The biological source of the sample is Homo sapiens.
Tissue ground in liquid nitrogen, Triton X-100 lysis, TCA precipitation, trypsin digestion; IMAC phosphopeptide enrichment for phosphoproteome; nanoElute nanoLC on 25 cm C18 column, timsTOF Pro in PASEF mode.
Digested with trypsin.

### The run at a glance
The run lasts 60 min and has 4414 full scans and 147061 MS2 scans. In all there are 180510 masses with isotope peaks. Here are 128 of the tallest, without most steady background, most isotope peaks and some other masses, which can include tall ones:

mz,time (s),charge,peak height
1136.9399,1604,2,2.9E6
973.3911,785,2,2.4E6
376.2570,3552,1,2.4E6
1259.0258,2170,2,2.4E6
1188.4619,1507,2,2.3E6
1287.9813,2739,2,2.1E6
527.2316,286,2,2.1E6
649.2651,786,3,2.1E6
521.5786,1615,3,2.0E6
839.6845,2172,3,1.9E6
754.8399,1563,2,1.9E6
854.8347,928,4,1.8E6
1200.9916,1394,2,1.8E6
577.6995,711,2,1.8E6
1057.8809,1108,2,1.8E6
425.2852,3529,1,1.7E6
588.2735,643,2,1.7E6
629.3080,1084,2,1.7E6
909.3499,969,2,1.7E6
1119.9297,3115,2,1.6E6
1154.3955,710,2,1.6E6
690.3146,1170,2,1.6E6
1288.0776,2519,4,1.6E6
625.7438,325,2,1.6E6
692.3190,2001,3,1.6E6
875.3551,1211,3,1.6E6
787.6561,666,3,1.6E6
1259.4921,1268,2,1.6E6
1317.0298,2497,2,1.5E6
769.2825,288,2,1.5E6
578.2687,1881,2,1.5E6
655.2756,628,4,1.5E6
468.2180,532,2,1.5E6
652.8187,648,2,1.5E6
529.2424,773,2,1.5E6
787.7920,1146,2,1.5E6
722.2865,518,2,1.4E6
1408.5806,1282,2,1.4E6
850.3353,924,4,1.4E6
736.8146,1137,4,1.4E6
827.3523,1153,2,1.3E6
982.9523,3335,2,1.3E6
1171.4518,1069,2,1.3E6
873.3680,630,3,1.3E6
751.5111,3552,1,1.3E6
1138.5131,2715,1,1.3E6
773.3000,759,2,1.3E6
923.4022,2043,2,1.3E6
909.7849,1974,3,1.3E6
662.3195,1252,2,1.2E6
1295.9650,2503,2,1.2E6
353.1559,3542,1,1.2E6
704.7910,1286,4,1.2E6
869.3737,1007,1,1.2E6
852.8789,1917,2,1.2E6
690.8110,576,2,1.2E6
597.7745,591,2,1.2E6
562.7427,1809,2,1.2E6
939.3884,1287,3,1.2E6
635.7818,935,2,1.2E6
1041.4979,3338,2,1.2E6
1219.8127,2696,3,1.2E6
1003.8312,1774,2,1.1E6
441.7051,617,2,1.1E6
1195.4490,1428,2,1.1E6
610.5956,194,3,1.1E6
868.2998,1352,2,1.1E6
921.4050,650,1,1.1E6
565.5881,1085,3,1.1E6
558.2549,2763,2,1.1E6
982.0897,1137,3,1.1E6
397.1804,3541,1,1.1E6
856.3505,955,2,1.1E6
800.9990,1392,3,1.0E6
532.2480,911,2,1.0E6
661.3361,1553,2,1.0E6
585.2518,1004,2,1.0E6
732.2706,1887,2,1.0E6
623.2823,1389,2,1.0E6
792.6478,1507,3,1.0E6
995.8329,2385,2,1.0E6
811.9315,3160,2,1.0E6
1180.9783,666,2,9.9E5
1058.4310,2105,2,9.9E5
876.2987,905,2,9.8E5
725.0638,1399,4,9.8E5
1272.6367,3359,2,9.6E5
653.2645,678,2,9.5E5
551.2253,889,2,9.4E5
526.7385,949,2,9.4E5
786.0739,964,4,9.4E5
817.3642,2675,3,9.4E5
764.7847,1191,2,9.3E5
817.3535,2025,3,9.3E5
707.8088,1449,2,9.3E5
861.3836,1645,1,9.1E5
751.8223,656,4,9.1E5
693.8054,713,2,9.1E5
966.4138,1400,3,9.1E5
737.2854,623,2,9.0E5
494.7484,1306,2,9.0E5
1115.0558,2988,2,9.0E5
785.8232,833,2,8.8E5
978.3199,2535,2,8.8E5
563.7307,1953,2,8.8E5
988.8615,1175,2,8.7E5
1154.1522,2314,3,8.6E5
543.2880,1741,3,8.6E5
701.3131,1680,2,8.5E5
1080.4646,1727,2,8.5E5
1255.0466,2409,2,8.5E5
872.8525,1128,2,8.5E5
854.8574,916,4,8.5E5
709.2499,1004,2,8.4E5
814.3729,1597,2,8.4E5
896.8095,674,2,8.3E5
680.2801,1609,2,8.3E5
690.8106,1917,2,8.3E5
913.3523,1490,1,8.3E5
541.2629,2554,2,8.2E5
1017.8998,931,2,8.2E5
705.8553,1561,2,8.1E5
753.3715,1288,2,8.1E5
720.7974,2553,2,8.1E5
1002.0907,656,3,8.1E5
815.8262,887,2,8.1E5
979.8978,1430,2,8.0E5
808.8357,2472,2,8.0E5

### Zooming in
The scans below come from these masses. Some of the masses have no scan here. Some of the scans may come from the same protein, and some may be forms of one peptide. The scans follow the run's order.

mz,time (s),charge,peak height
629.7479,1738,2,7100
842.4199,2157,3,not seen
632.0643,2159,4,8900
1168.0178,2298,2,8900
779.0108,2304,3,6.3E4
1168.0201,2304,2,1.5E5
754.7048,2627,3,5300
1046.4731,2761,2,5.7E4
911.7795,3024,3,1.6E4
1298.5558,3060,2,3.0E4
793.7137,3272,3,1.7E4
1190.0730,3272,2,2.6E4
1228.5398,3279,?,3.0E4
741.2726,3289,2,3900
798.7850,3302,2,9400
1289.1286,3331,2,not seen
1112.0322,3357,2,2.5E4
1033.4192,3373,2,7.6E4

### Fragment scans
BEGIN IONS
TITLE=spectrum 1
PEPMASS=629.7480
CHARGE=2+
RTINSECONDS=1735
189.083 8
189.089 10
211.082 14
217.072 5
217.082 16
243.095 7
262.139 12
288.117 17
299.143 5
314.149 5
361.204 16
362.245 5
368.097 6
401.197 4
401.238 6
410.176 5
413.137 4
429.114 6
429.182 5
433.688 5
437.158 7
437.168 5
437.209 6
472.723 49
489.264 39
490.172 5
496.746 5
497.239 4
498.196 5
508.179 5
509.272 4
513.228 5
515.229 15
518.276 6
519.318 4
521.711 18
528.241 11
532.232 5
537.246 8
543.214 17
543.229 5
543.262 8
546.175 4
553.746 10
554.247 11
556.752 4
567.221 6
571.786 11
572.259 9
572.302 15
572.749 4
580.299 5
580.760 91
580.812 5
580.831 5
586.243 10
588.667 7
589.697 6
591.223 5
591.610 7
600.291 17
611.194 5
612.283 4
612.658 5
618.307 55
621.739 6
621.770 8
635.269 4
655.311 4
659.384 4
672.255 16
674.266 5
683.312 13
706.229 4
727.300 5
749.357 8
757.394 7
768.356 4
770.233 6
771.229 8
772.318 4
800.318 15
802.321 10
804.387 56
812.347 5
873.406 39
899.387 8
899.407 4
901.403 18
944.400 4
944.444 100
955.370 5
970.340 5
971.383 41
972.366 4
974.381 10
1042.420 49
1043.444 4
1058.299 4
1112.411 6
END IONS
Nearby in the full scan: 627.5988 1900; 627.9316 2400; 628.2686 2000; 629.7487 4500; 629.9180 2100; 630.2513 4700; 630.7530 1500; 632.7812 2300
Ions assigned: y8-H3PO4 944.44; p-H3PO4(2+) 580.76; y6 804.39; y5 618.31; y8 1042.42; y8-H3PO4(2+) 472.72; y7 971.38; y7-H3PO4 873.41; y4 489.26; y8(2+) 521.71; b5-H3PO4 543.21; y5-H2O 600.29; b3 288.12; y3 361.20; b6-H3PO4 672.26; b2 217.08; b7-H3PO4 800.32; y2 262.14; y9(2+) 586.24; a2 189.09; b8-H3PO4 899.39; y9-H3PO4(2+) 537.25; y7-H3PO4(2+) 437.21; b6 770.23
Best match: SEAS(ph)WEQVDK
ID confidence: 99%
Source protein: Phosphatidylinositol-3,5-bisphosphate 3-phosphatase MTMR3 (MTMR3, Q13615)

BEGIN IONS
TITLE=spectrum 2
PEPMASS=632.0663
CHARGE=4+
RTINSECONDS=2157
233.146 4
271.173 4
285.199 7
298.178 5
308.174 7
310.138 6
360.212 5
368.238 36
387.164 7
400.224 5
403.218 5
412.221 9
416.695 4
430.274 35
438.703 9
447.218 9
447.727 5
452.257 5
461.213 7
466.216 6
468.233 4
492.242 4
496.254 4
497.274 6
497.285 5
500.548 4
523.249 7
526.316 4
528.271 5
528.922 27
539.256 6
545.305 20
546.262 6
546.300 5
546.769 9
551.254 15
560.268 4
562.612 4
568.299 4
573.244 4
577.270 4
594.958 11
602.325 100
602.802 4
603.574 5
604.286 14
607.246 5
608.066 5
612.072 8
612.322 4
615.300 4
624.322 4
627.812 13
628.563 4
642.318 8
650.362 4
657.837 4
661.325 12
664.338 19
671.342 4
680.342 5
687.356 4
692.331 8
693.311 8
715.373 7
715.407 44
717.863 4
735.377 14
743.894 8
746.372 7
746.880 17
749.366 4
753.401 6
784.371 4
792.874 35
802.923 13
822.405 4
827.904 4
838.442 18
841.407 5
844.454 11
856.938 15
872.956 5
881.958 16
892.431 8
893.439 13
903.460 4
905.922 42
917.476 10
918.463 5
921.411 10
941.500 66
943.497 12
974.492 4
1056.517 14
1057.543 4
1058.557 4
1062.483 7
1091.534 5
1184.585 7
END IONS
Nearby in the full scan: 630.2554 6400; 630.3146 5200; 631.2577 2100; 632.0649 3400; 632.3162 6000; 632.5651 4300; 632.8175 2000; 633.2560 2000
Ions assigned: y6 602.33; y9 941.50; y7 715.41; b16(2+) 905.92; b3-H3PO4 368.24; y4 430.27; b14(2+) 792.87; b14(3+) 528.92; y5 545.31; y16(2+) 838.44; y17(2+) 881.96; b16-H3PO4(2+) 856.94; b16(3+) 604.29; b13(2+) 735.38; y10 1056.52; p-NH3(4+) 627.81; y15(2+) 802.92; y12(2+) 661.33; y8 844.45; b8 921.41; y18(2+) 917.48; b8-H3PO4(2+) 412.22; b14-H3PO4(2+) 743.89; y11 1184.59; b8(2+) 461.21; y14(2+) 746.37; b2 285.20; b10-H3PO4(2+) 497.27; b3 466.22; b10(2+) 546.26; y5-NH3 528.27; b15(2+) 841.41; y17-H2O(2+) 872.96; b10 1091.53; b4-H3PO4(2+) 233.15; b12(2+) 671.34; y13(2+) 717.86; b11(2+) 602.80; y2-NH3 271.17; b7-H2O(2+) 416.70; y20(3+) 687.36; b22(3+) 784.37
Best match: RKT(ph)PEASAIGLHQDPELGDAALR
ID confidence: 99%
Source protein: Phosphatidylinositol-3,5-bisphosphate 3-phosphatase MTMR3 (MTMR3, Q13615)

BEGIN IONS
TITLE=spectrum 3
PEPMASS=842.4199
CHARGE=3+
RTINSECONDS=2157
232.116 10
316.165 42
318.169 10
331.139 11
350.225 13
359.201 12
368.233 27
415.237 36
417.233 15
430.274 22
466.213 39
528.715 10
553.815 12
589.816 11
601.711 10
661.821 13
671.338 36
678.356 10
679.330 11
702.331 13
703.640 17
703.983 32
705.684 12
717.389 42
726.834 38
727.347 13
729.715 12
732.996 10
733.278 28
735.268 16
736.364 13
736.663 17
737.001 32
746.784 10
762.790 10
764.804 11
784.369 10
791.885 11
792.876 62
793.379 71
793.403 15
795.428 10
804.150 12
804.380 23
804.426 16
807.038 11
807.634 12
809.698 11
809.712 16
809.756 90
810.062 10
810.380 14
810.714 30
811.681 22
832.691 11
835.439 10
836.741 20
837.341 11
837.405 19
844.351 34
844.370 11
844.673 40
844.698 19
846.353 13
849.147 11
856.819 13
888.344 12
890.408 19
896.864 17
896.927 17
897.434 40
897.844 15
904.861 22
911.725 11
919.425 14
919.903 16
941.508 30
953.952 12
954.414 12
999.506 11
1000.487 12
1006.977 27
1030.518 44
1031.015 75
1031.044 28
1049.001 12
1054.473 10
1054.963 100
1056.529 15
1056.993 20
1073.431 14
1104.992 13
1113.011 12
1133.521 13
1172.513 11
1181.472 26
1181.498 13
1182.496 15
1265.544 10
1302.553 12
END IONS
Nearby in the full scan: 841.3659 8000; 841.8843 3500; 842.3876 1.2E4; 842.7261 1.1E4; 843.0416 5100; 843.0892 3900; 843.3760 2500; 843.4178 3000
Same neutral mass as scan 2, at another charge and at about the same time. The peaks in common include scan 2's b3, b12(2+), b14(2+), y4, y9 and y10.
Ions assigned: p-H3PO4(3+) 809.76; y20(2+) iso1 1031.02; b14(2+) iso1 793.38; b14(2+) 792.88; y20(2+) 1030.52; b3 466.21; b12(2+) 671.34; y9 941.51; b3-H3PO4 368.23; y4 430.27; p-NH3(3+) 836.74; b16-H2O(2+) 896.93; y10 1056.53; b11-H3PO4(2+) 553.82; b17-NH3(2+) 953.95; b19-H3PO4(2+) 999.51; b14-NH3(2+) 784.37
Best match: RKT(ph)PEASAIGLHQDPELGDAALR
ID confidence: 85%
Close rivals: RKTPEAS(ph)AIGLHQDPELGDAALR 5%
The doubt is over which residue is modified.
Source protein: Phosphatidylinositol-3,5-bisphosphate 3-phosphatase MTMR3 (MTMR3, Q13615)

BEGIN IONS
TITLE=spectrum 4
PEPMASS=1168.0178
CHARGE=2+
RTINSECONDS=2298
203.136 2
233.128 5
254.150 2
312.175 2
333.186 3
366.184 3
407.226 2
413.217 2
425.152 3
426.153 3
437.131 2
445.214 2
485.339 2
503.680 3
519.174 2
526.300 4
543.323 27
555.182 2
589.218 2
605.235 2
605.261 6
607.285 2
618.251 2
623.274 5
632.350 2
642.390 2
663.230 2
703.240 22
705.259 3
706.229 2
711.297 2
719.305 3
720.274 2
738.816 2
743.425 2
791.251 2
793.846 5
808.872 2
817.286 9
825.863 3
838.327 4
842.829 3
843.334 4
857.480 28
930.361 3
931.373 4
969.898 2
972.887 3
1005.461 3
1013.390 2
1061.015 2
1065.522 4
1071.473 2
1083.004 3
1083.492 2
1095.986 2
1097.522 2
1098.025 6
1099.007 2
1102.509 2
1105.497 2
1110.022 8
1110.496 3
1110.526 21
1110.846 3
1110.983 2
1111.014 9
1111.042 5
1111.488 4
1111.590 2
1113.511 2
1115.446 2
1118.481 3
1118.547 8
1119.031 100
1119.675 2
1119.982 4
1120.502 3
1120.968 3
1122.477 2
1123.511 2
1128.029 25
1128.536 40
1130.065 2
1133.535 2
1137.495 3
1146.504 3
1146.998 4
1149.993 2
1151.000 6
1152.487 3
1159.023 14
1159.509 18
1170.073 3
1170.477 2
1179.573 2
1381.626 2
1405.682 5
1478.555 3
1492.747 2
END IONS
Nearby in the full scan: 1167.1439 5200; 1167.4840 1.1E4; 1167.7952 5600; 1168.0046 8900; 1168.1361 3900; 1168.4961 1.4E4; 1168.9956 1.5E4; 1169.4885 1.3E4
Ions assigned: p-H3PO4(2+) 1119.03; y8 857.48; y5 543.32; b5 703.24; p-NH3(2+) 1159.51; b6 817.29; b5-H3PO4 605.26; y5-NH3 526.30; b14-H2O(2+) 838.33; b7 930.36; y3 333.19; b12 1478.56; b3 425.15; b6-H3PO4 719.31; y6 642.39
Best match: TRS(ph)YDNLTTAC(cam)DNTVPLASR
ID confidence: 50%
Close rivals: T(ph)RSYDNLTTAC(cam)DNTVPLASR 40%
The doubt is over which residue is modified.
Source protein: Phosphatidylinositol-3,5-bisphosphate 3-phosphatase MTMR3 (MTMR3, Q13615)

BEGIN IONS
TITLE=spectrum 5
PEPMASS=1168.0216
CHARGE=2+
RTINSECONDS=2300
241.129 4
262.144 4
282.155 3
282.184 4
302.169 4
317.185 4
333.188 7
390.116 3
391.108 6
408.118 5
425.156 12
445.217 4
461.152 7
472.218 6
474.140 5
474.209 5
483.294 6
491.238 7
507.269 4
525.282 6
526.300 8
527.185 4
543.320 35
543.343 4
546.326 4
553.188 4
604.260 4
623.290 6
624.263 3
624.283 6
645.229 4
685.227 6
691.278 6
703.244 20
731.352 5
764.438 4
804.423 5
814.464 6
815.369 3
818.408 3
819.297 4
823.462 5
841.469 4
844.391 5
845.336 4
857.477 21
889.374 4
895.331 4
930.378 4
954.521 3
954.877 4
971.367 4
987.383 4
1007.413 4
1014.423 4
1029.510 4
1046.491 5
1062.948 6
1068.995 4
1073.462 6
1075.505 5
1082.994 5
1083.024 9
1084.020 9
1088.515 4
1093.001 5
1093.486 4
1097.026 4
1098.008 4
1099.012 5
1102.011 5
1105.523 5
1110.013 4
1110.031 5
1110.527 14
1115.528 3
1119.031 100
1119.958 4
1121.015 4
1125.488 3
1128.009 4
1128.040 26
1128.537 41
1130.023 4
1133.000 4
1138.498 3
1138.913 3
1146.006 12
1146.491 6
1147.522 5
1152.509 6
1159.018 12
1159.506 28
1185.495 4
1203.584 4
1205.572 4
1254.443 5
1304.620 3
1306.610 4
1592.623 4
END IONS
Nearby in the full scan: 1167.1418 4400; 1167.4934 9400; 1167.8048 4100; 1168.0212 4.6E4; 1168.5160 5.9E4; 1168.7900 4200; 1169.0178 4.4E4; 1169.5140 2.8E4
Ions assigned: p-H3PO4(2+) 1119.03; y5 543.32; p-NH3(2+) 1159.51; y8 857.48; b5 703.24; b3 425.16; p-H2O(2+) 1159.02; y5-NH3 526.30; y3 333.19; b5-H2O 685.23; b10-H3PO4 1105.52; b2-NH3 241.13; b7 930.38; y11 1203.58; b10-H2O 1185.50; b13 1592.62; y12 1304.62; y10-NH3 1115.53
Best match: TRS(ph)YDNLTTAC(cam)DNTVPLASR
ID confidence: 90%
Close rivals: T(ph)RSYDNLTTAC(cam)DNTVPLASR 5%
The doubt is over which residue is modified.
Source protein: Phosphatidylinositol-3,5-bisphosphate 3-phosphatase MTMR3 (MTMR3, Q13615)

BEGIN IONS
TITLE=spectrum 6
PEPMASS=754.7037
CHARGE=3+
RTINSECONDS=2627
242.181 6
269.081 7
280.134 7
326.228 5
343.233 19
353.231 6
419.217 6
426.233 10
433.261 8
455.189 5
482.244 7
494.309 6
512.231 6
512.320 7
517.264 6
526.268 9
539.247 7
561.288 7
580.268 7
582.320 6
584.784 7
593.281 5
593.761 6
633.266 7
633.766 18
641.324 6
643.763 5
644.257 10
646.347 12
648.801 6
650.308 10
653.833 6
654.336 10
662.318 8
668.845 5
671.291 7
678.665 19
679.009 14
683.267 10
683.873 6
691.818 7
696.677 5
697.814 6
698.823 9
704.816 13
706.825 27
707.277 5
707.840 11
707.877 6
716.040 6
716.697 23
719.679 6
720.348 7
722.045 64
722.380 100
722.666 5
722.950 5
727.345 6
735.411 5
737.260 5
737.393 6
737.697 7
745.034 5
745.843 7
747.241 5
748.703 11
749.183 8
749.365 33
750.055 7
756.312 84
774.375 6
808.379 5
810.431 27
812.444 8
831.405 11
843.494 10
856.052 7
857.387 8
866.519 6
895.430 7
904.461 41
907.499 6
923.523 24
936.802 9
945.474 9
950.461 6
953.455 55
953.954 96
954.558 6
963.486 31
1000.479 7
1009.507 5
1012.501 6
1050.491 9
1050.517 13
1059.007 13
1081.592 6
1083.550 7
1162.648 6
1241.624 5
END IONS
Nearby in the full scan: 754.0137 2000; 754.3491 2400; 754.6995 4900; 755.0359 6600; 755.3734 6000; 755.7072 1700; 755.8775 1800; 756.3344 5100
Ions assigned: p-H3PO4(3+) iso1 722.38; y16(2+) iso1 953.95; p-H3PO4(3+) 722.05; y16(2+) 953.46; y16-H3PO4(2+) 904.46; y8 963.49; b7 810.43; b8 923.52; y3 343.23; y17(3+) 678.67; y9 1050.52; y14-H2O(2+) 831.41; p-H2O(3+) 748.70; b11(2+) 650.31; y8-H2O 945.47; y8-H3PO4(2+) 433.26; y8(2+) 482.24; b9 1083.55; y10-H3PO4 1081.59; y6 737.39; int. PENILC(cam) 727.35; y13-H2O(2+) 774.38; y11-H3PO4 1241.62; b18-H3PO4(2+) 1009.51
Best match: DLKPENILC(cam)ESPEKVS(ph)PVK
ID confidence: 99%
Source protein: MAP kinase-interacting serine/threonine-protein kinase 1 (MKNK1, Q9BUB5)

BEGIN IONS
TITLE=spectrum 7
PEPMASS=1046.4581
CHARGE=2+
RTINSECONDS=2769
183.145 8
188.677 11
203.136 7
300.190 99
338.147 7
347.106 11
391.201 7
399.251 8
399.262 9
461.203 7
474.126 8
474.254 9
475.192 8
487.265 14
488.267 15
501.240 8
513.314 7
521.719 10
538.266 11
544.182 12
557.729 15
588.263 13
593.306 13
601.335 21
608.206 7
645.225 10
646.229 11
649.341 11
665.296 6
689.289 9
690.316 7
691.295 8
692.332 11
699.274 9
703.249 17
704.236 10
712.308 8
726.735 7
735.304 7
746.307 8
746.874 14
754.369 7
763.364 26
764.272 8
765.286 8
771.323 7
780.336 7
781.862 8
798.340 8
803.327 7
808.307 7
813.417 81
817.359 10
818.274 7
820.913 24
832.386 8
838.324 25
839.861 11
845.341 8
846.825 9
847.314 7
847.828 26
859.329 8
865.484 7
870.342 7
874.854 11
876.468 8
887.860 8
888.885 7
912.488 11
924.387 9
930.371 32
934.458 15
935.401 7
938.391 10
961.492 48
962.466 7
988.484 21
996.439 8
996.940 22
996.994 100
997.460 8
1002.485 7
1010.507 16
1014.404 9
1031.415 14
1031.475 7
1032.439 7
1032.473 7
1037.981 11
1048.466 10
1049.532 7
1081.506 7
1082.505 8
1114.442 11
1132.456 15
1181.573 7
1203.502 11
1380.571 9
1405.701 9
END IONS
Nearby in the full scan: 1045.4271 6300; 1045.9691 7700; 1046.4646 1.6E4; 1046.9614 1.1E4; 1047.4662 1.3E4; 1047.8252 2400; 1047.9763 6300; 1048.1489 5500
Compared with scan 5, this peptide measures about 243.13 Da lighter. The peaks in common include that scan's b5 and b7. Moved by the same mass: scan 5's y5 to 300.19 (y3 here).
Ions assigned: y3 300.19; b7 930.37; b14-H2O(2+) 838.32; b5 703.25; b9-H2O(2+) 557.73; b9 1132.46; b8 1031.42; b10 1203.50; b9-H2O 1114.44; y4 399.26; b12-H3PO4 1380.57; b8-NH3 1014.40; p-H3PO4(2+) 997.46; b7-H3PO4 832.39; b15-H2O(2+) 887.86; b14-H3PO4(2+) 798.34; b14(2+) 847.31; y2 203.14
Best match: TRS(ph)YDNLTTAC(cam)DNTVPLA
ID confidence: 80%
Close rivals: T(ph)RSYDNLTTAC(cam)DNTVPLA 10%; TRSY(ph)DNLTTAC(cam)DNTVPLA 5%
The doubt is over which residue is modified.
Source protein: Phosphatidylinositol-3,5-bisphosphate 3-phosphatase MTMR3 (MTMR3, Q13615)

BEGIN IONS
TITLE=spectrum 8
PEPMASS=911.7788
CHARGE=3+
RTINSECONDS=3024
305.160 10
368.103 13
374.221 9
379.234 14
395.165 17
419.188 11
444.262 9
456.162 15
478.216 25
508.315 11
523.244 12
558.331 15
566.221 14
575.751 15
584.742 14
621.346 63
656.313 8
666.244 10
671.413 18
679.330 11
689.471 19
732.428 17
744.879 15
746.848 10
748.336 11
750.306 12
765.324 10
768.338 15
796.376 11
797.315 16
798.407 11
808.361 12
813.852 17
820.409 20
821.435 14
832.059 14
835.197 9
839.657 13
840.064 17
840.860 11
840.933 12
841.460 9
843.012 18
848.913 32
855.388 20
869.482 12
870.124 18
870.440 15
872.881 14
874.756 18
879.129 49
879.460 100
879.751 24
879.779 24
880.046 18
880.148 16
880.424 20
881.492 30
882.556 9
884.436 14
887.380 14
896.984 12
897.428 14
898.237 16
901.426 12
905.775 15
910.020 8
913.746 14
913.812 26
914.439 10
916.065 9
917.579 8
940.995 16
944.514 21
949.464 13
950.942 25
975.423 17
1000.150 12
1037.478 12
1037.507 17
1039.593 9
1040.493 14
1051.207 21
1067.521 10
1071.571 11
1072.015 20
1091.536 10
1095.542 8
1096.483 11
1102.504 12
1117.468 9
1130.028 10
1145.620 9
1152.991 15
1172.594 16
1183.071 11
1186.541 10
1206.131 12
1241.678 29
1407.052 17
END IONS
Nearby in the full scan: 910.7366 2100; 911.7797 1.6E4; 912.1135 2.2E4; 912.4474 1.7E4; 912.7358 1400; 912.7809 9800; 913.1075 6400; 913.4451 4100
Ions assigned: p-H3PO4(3+) iso1 879.46; y12(2+) 621.35; p-H3PO4(3+) 879.13; y17(2+) 848.91; y12 1241.68; y9 944.51; y16(2+) 820.41; y6 671.41; b9 1037.51; y19(2+) 941.00; p-H2O(3+) 905.78; y5 558.33; y18(2+) 884.44; b3-H2O 419.19; b6-H2O 748.34; b5 679.33; b14(2+) 746.85
Best match: RS(ph)LELSSLAGPGEDPLSADSLGKPTR
ID confidence: 70%
Close rivals: RSLELS(ph)SLAGPGEDPLSADSLGKPTR 15%
The doubt is over which residue is modified.
Source protein: Phosphatidylinositol-3,5-bisphosphate 3-phosphatase MTMR3 (MTMR3, Q13615)

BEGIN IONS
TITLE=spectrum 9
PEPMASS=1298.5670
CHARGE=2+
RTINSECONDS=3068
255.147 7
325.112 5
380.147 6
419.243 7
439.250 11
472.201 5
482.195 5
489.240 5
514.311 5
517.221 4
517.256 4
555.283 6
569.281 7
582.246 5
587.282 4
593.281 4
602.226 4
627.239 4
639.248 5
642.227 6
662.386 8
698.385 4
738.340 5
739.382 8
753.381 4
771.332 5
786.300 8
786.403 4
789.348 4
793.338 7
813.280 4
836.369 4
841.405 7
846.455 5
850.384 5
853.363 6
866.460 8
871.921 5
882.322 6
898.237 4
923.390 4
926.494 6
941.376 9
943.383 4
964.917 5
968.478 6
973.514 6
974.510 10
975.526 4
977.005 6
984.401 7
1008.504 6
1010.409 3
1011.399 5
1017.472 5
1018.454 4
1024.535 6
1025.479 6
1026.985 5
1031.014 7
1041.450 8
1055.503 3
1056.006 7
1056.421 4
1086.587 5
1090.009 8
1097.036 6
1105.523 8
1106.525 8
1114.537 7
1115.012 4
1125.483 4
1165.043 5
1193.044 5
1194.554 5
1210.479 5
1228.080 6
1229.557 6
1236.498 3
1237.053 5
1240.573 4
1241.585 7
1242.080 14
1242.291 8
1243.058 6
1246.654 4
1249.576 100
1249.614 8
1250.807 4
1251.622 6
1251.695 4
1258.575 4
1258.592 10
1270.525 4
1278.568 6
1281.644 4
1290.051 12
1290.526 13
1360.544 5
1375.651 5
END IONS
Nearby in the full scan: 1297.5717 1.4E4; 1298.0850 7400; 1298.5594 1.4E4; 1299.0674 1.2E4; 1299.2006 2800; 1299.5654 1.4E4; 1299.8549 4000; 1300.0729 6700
Ions assigned: p-H3PO4(2+) 1249.58; p-NH3(2+) 1290.05; b7 941.38; y17(2+) 1090.01; b6-H2O 786.30; y18-H3PO4(2+) 1105.52; y2-NH3 255.15; y3 419.24; y8 973.51; y16(2+) 1025.48; y4-H2O 514.31; y9 1086.59; y11 1375.65; y10 1246.65; b8-H3PO4 1010.41
Best match: (ac)-MDEETRHS(ph)LEC(cam)IQANQIFPR
ID confidence: 90%
Close rivals: (ac)-MDEET(ph)RHSLEC(cam)IQANQIFPR 5%
The doubt is over which residue is modified.
Source protein: Phosphatidylinositol-3,5-bisphosphate 3-phosphatase MTMR3 (MTMR3, Q13615)

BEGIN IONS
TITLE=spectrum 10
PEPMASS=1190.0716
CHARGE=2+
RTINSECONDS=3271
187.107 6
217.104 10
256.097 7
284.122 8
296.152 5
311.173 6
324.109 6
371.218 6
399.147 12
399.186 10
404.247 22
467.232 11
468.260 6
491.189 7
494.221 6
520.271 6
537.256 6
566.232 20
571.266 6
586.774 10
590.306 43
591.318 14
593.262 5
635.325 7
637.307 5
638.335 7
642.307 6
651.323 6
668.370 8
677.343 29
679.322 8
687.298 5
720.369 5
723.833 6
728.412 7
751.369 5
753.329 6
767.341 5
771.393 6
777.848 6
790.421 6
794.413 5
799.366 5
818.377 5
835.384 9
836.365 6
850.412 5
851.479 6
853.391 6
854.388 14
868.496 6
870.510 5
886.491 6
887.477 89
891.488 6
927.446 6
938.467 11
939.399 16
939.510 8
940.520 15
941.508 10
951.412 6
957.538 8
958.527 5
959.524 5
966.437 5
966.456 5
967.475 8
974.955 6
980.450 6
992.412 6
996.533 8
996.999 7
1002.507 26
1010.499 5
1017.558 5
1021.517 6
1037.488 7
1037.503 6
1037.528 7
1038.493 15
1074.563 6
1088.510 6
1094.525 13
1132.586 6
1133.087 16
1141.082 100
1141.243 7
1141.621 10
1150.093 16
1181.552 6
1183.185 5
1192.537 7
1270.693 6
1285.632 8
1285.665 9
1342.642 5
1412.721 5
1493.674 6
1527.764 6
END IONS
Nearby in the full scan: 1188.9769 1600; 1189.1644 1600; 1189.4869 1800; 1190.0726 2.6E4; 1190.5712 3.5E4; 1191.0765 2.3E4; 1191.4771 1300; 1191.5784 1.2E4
Ions assigned: p-H3PO4(2+) 1141.08; y9 887.48; y6 590.31; y7 677.34; y10 1002.51; y4 404.25; b4 566.23; b10 1094.53; int. PGED 399.15; a8 938.47; b7-H2O 835.38; b6-H3PO4 668.37; y13 1285.63; b10-H3PO4 996.53; int. PGE 284.12; b9-H3PO4 939.51; b5 679.32; b2 324.11; int. PLSADS 571.27; a5 651.32; b9 1037.50; y2-NH3 187.11; b21(2+) 1088.51; y8 790.42; b8-H3PO4 868.50; b4-H3PO4 468.26; p-NH3(2+) 1181.55; b7 853.39; b7-NH3 836.37; y14 1342.64; b8 966.46
Best match: RS(ph)LELSSLAGPGEDPLSADSLGK
ID confidence: 98%
Source protein: Phosphatidylinositol-3,5-bisphosphate 3-phosphatase MTMR3 (MTMR3, Q13615)

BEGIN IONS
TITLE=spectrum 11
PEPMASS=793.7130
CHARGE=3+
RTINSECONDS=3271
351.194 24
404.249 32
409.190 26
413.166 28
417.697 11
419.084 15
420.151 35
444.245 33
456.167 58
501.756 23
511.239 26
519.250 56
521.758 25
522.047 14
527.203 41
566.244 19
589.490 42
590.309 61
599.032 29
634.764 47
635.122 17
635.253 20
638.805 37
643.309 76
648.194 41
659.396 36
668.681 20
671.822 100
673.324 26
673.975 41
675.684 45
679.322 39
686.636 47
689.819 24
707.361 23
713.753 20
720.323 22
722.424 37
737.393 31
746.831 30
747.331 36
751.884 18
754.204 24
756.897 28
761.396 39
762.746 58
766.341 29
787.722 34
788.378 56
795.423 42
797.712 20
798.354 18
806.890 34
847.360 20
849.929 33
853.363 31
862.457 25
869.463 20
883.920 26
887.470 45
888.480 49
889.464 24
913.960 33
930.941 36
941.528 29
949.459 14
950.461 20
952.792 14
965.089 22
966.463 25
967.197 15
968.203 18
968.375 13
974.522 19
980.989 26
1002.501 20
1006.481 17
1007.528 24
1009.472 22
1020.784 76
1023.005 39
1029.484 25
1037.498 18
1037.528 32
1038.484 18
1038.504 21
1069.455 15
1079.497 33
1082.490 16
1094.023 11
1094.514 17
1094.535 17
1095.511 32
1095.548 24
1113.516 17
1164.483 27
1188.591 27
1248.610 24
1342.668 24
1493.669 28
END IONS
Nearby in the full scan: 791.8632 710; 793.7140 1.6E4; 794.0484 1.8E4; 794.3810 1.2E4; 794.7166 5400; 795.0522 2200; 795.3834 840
Same neutral mass as scan 10, at another charge and at about the same time. Recurring here: that scan's b8, b9, b10, y4, y6, y9, y10 and y14.
Ions assigned: y14(2+) 671.82; y13(2+) 643.31; y6 590.31; b9(2+) 519.25; y9 iso1 888.48; y9 887.47; b5 679.32; b18(2+) 930.94; b14(2+) iso1 747.33; p-H2O(3+) 787.72; y9(2+) 444.25; b21-H2O(2+) 1079.50; y4 404.25; b7 853.36; b14(2+) 746.83; b6 766.34; y12 1188.59; a3 409.19; b8 966.46; y14 1342.67; b12 1248.61; y10(2+) 501.76; b9 iso1 1038.50; y10 1002.50; y9-H2O 869.46; b4 566.24; b9 1037.50; b10 1094.51; y11-H2O 1113.52
Best match: RS(ph)LELSSLAGPGEDPLSADSLGK
ID confidence: 75%
Close rivals: RSLELS(ph)SLAGPGEDPLSADSLGK 20%
The doubt is over which residue is modified.
Source protein: Phosphatidylinositol-3,5-bisphosphate 3-phosphatase MTMR3 (MTMR3, Q13615)

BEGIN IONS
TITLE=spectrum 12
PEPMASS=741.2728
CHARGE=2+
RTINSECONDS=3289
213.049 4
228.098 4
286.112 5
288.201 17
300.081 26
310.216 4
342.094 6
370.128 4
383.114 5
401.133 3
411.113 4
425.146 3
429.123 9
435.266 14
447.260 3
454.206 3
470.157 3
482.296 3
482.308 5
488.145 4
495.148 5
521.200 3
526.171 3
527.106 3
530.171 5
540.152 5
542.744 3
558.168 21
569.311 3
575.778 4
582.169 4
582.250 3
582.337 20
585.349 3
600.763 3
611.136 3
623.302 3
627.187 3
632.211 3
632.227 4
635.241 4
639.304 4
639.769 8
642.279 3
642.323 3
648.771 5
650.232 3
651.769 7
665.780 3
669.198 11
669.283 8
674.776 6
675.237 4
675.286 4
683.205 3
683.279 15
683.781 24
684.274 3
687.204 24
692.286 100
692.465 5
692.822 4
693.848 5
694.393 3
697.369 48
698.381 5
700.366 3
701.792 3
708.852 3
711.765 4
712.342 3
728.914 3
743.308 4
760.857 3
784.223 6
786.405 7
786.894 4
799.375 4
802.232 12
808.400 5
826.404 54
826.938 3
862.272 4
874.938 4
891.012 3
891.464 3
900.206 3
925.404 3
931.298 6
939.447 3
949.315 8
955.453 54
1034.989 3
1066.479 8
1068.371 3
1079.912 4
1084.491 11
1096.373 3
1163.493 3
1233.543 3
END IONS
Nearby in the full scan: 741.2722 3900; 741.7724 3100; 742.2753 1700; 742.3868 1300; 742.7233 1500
Ions assigned: p-H3PO4(2+) 692.29; y7 955.45; y6 826.40; y5 697.37; b3-H3PO4 300.08; b6-H3PO4 687.20; b5-H3PO4 558.17; y4 582.34; y2 288.20; y3 435.27; b7-H3PO4 802.23; y8 1084.49; b4-H3PO4 429.12; b8-H3PO4 949.32; y8-H2O 1066.48; y6-H2O 808.40; y10-NH3(2+) 675.24; b4 527.11; y8(2+) 542.74; b9-H3PO4 1096.37; b7 900.21
Best match: DS(ph)DEEEDFFLR
ID confidence: 99%
Source protein: Vesicle-associated membrane protein 4 (VAMP4, O75379)

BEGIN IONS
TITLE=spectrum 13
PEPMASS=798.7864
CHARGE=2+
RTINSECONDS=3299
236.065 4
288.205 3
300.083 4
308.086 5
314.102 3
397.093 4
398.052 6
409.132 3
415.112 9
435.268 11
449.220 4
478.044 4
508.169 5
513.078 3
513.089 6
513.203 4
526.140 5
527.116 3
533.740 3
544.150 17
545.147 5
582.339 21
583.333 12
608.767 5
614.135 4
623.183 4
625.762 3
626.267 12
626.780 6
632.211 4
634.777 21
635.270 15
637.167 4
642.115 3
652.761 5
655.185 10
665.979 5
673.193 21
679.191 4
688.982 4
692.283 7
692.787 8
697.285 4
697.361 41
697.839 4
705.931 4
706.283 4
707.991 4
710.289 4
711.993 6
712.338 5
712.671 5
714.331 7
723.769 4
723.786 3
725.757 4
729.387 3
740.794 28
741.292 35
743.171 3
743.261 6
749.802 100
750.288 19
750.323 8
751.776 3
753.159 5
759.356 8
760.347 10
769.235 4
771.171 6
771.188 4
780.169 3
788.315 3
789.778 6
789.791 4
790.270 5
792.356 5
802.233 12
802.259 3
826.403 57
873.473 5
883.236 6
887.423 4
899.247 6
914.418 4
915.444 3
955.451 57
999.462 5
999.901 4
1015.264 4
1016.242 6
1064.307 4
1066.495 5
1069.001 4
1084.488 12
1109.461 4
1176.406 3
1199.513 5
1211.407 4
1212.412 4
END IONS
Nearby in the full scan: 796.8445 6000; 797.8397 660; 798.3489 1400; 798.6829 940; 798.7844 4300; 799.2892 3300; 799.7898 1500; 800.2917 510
Compared with scan 12, the neutral mass is about 115.03 Da heavier. The peaks in common include scan 12's y2, y3, y4, y5, y6, y7 and y8.
Ions assigned: p-H3PO4(2+) 749.80; y7 955.45; y6 826.40; y5 697.36; b6-H3PO4 673.19; y4 582.34; y10-H3PO4(2+) 634.78; b5-H3PO4 544.15; y8 1084.49; b7-H3PO4 802.23; y3 435.27; b4-H3PO4 415.11; y11-H3PO4(2+) iso1 692.79; y11-H3PO4(2+) 692.28; b6 771.17; b3 398.05; b4 513.09; y9 1199.51; y8-H2O 1066.50; b6-H2O 753.16; p-NH3(2+) 790.27; b3-H3PO4 300.08; b10-H3PO4 iso1 1212.41; p-H2O(2+) 789.79; b10-H3PO4 1211.41; y8-H2O(2+) 533.74; a6 743.17; y2 288.21
Best match: DDS(ph)DEEEDFFLR
ID confidence: 99%
Source protein: Vesicle-associated membrane protein 4 (VAMP4, O75379)

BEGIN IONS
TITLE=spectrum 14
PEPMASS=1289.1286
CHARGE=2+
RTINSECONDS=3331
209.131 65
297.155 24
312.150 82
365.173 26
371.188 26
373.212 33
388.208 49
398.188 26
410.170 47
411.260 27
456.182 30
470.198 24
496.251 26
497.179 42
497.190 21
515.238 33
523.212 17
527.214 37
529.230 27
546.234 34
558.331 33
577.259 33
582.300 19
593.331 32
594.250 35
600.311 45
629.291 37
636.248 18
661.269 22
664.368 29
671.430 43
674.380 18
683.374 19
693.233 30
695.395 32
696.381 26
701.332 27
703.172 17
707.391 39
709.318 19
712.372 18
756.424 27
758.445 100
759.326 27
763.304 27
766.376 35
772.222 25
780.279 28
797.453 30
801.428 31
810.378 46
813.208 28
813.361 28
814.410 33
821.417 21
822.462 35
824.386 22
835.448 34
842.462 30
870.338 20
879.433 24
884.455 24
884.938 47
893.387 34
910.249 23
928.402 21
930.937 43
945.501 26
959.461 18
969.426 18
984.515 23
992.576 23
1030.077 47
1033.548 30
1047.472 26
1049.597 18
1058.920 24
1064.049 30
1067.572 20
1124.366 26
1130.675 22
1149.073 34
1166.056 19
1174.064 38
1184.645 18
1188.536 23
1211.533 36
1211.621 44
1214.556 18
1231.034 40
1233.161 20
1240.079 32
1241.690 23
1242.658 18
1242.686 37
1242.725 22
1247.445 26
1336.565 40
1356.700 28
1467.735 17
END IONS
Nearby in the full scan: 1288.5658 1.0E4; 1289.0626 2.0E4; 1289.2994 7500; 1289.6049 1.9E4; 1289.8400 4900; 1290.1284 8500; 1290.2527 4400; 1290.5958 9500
Ions assigned: y7 758.45; b3-H3PO4 312.15; b7 810.38; y6 671.43; b13 1336.57; y23(2+) 1149.07; y5 558.33; y13 1356.70; y18(2+) 884.46; y20(2+) 984.52; y12 1241.69; y14-H2O 1467.74; b4 523.21
Best match: S(ph)LELSSLAGPGEDPLSADSLGKPTR
ID confidence: 90%
Source protein: Phosphatidylinositol-3,5-bisphosphate 3-phosphatase MTMR3 (MTMR3, Q13615)

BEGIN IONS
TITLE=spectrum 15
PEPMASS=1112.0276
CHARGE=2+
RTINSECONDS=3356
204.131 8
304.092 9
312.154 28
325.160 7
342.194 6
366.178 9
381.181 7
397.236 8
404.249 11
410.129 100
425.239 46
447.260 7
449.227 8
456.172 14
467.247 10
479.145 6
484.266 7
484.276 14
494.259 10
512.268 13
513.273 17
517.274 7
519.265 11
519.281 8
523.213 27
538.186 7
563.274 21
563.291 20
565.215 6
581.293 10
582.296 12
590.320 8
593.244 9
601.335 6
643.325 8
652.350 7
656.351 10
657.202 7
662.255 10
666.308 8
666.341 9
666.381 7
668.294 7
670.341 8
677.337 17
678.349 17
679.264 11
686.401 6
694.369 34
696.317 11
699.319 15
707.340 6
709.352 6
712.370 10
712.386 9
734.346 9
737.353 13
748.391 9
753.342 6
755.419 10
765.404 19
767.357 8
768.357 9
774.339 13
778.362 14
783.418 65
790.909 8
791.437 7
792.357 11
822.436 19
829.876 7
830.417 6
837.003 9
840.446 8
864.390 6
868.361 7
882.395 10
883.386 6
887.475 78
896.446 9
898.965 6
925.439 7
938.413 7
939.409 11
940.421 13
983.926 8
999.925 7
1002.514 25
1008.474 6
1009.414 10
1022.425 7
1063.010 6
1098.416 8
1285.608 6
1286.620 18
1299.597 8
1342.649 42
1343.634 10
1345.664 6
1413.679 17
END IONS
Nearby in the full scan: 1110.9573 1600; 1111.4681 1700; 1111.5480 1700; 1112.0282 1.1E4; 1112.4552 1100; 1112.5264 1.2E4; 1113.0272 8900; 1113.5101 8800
Relative to scan 10, this peptide measures about 156.09 Da lighter. Recurring here: that scan's y4, y6, y7, y9, y10, y13 and y14.
Ions assigned: b3 410.13; y9 887.48; b8-H3PO4 783.42; b4-H3PO4 425.24; y14 1342.65; b3-H3PO4 312.15; b4 523.21; y10 1002.51; y7 677.34; y15 1413.68; b5-H3PO4 512.27; y4 404.25; b7-H2O 792.36; b6-H2O 679.26; b7-H3PO4 712.39; y2 204.13; y13(2+) 643.33; y6 590.32; b9-H3PO4 840.45; y5 519.28; b9 938.41; y15(2+) 707.34; y13 1285.61; y19-NH3(2+) 898.97; p-H3PO4(2+) 1063.01
Best match: S(ph)LELSSLAGPGEDPLSADSLGK
ID confidence: 99%
Source protein: Phosphatidylinositol-3,5-bisphosphate 3-phosphatase MTMR3 (MTMR3, Q13615)

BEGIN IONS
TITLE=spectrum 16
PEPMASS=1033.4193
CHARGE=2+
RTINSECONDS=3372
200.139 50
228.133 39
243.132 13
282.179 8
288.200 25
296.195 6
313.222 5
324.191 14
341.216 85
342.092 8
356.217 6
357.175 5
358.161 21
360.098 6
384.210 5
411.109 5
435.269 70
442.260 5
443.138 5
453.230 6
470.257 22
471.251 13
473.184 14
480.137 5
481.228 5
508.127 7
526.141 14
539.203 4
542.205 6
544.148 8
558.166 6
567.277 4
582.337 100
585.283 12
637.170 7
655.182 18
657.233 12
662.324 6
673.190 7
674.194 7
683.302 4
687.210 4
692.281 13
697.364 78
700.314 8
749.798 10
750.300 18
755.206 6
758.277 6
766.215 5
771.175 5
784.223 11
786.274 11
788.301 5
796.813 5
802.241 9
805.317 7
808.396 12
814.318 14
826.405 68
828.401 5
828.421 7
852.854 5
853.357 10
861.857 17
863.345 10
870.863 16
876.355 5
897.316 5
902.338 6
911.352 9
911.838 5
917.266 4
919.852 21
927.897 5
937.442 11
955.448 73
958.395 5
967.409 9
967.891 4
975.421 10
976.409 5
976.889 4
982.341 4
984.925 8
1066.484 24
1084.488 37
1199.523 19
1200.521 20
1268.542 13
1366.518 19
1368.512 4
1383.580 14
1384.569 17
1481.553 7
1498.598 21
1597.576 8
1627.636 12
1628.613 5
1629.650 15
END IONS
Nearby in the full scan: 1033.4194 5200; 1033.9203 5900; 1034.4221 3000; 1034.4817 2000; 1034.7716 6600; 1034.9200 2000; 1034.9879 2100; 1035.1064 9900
Compared with scan 13, this peptide measures about 469.27 Da heavier. Recurring here: that scan's y2, y3, y4, y5, y6, y7, y8 and y9. Shifted by that mass: that scan's b4 to 982.34 (b8 here).
Ions assigned: y4 582.34; b3 341.22; y5 697.36; y7 955.45; y3 435.27; y6 826.41; a2 200.14; b2 228.13; y8 1084.49; y2 288.20; y8-H2O 1066.48; b4 470.26; y12-H3PO4 1498.60; y14(2+) 919.85; int. LED 358.16; y9 iso1 1200.52; y10 1366.52; y9 1199.52; y14-H3PO4(2+) 870.86; y11-H3PO4 1383.58; y13-H3PO4(2+) 814.32; int. LEDD 473.18; b3-NH3 324.19; y10-H3PO4 1268.54; y11-H3PO4(2+) 692.28; int. LE 243.13; y13-H3PO4 1627.64; y6-H2O 808.40; b5 585.28; y7-H2O 937.44; y12-H3PO4(2+) 749.80; y14-NH3(2+) 911.35; b6 700.31; y11 1481.55; b4-NH3 453.23; int. LLE 356.22; a3 313.22; b8 982.34; y15-NH3(2+) 967.89; b5-H2O 567.28
Best match: NLLEDDS(ph)DEEEDFFLR
ID confidence: 99%
Source protein: Vesicle-associated membrane protein 4 (VAMP4, O75379)

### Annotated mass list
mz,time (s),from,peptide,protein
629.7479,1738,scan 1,SEAS(ph)WEQVDK,MTMR3
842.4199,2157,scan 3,RKT(ph)PEASAIGLHQDPELGDAALR (site uncertain),MTMR3
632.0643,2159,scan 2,RKT(ph)PEASAIGLHQDPELGDAALR,MTMR3
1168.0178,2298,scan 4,TRS(ph)YDNLTTAC(cam)DNTVPLASR (site uncertain),MTMR3
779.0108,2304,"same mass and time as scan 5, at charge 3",TRS(ph)YDNLTTAC(cam)DNTVPLASR (site uncertain),MTMR3
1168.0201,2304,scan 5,TRS(ph)YDNLTTAC(cam)DNTVPLASR (site uncertain),MTMR3
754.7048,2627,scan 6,DLKPENILC(cam)ESPEKVS(ph)PVK,MKNK1
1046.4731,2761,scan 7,TRS(ph)YDNLTTAC(cam)DNTVPLA (site uncertain),MTMR3
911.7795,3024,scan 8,RS(ph)LELSSLAGPGEDPLSADSLGKPTR (site uncertain),MTMR3
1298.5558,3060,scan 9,(ac)-MDEETRHS(ph)LEC(cam)IQANQIFPR (site uncertain),MTMR3
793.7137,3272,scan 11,RS(ph)LELSSLAGPGEDPLSADSLGK (site uncertain),MTMR3
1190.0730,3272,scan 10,RS(ph)LELSSLAGPGEDPLSADSLGK,MTMR3
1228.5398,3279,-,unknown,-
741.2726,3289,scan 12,DS(ph)DEEEDFFLR,VAMP4
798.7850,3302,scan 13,DDS(ph)DEEEDFFLR,VAMP4
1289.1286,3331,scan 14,S(ph)LELSSLAGPGEDPLSADSLGKPTR,MTMR3
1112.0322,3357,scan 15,S(ph)LELSSLAGPGEDPLSADSLGK,MTMR3
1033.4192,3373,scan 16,NLLEDDS(ph)DEEEDFFLR,VAMP4

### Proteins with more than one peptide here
- Scans 1, 2, 3, 4, 5, 7, 8, 9, 10, 11, 14 and 15: 9 peptides of Phosphatidylinositol-3,5-bisphosphate 3-phosphatase MTMR3 (MTMR3, Q13615). These scans cover residues 1-20, 611-630, 646-671, 729-751 and 1099-1108 of its 1198 residues.
- Scans 12, 13 and 16: 3 peptides of Vesicle-associated membrane protein 4 (VAMP4, O75379). These scans cover residues 24-39 of its 141 residues.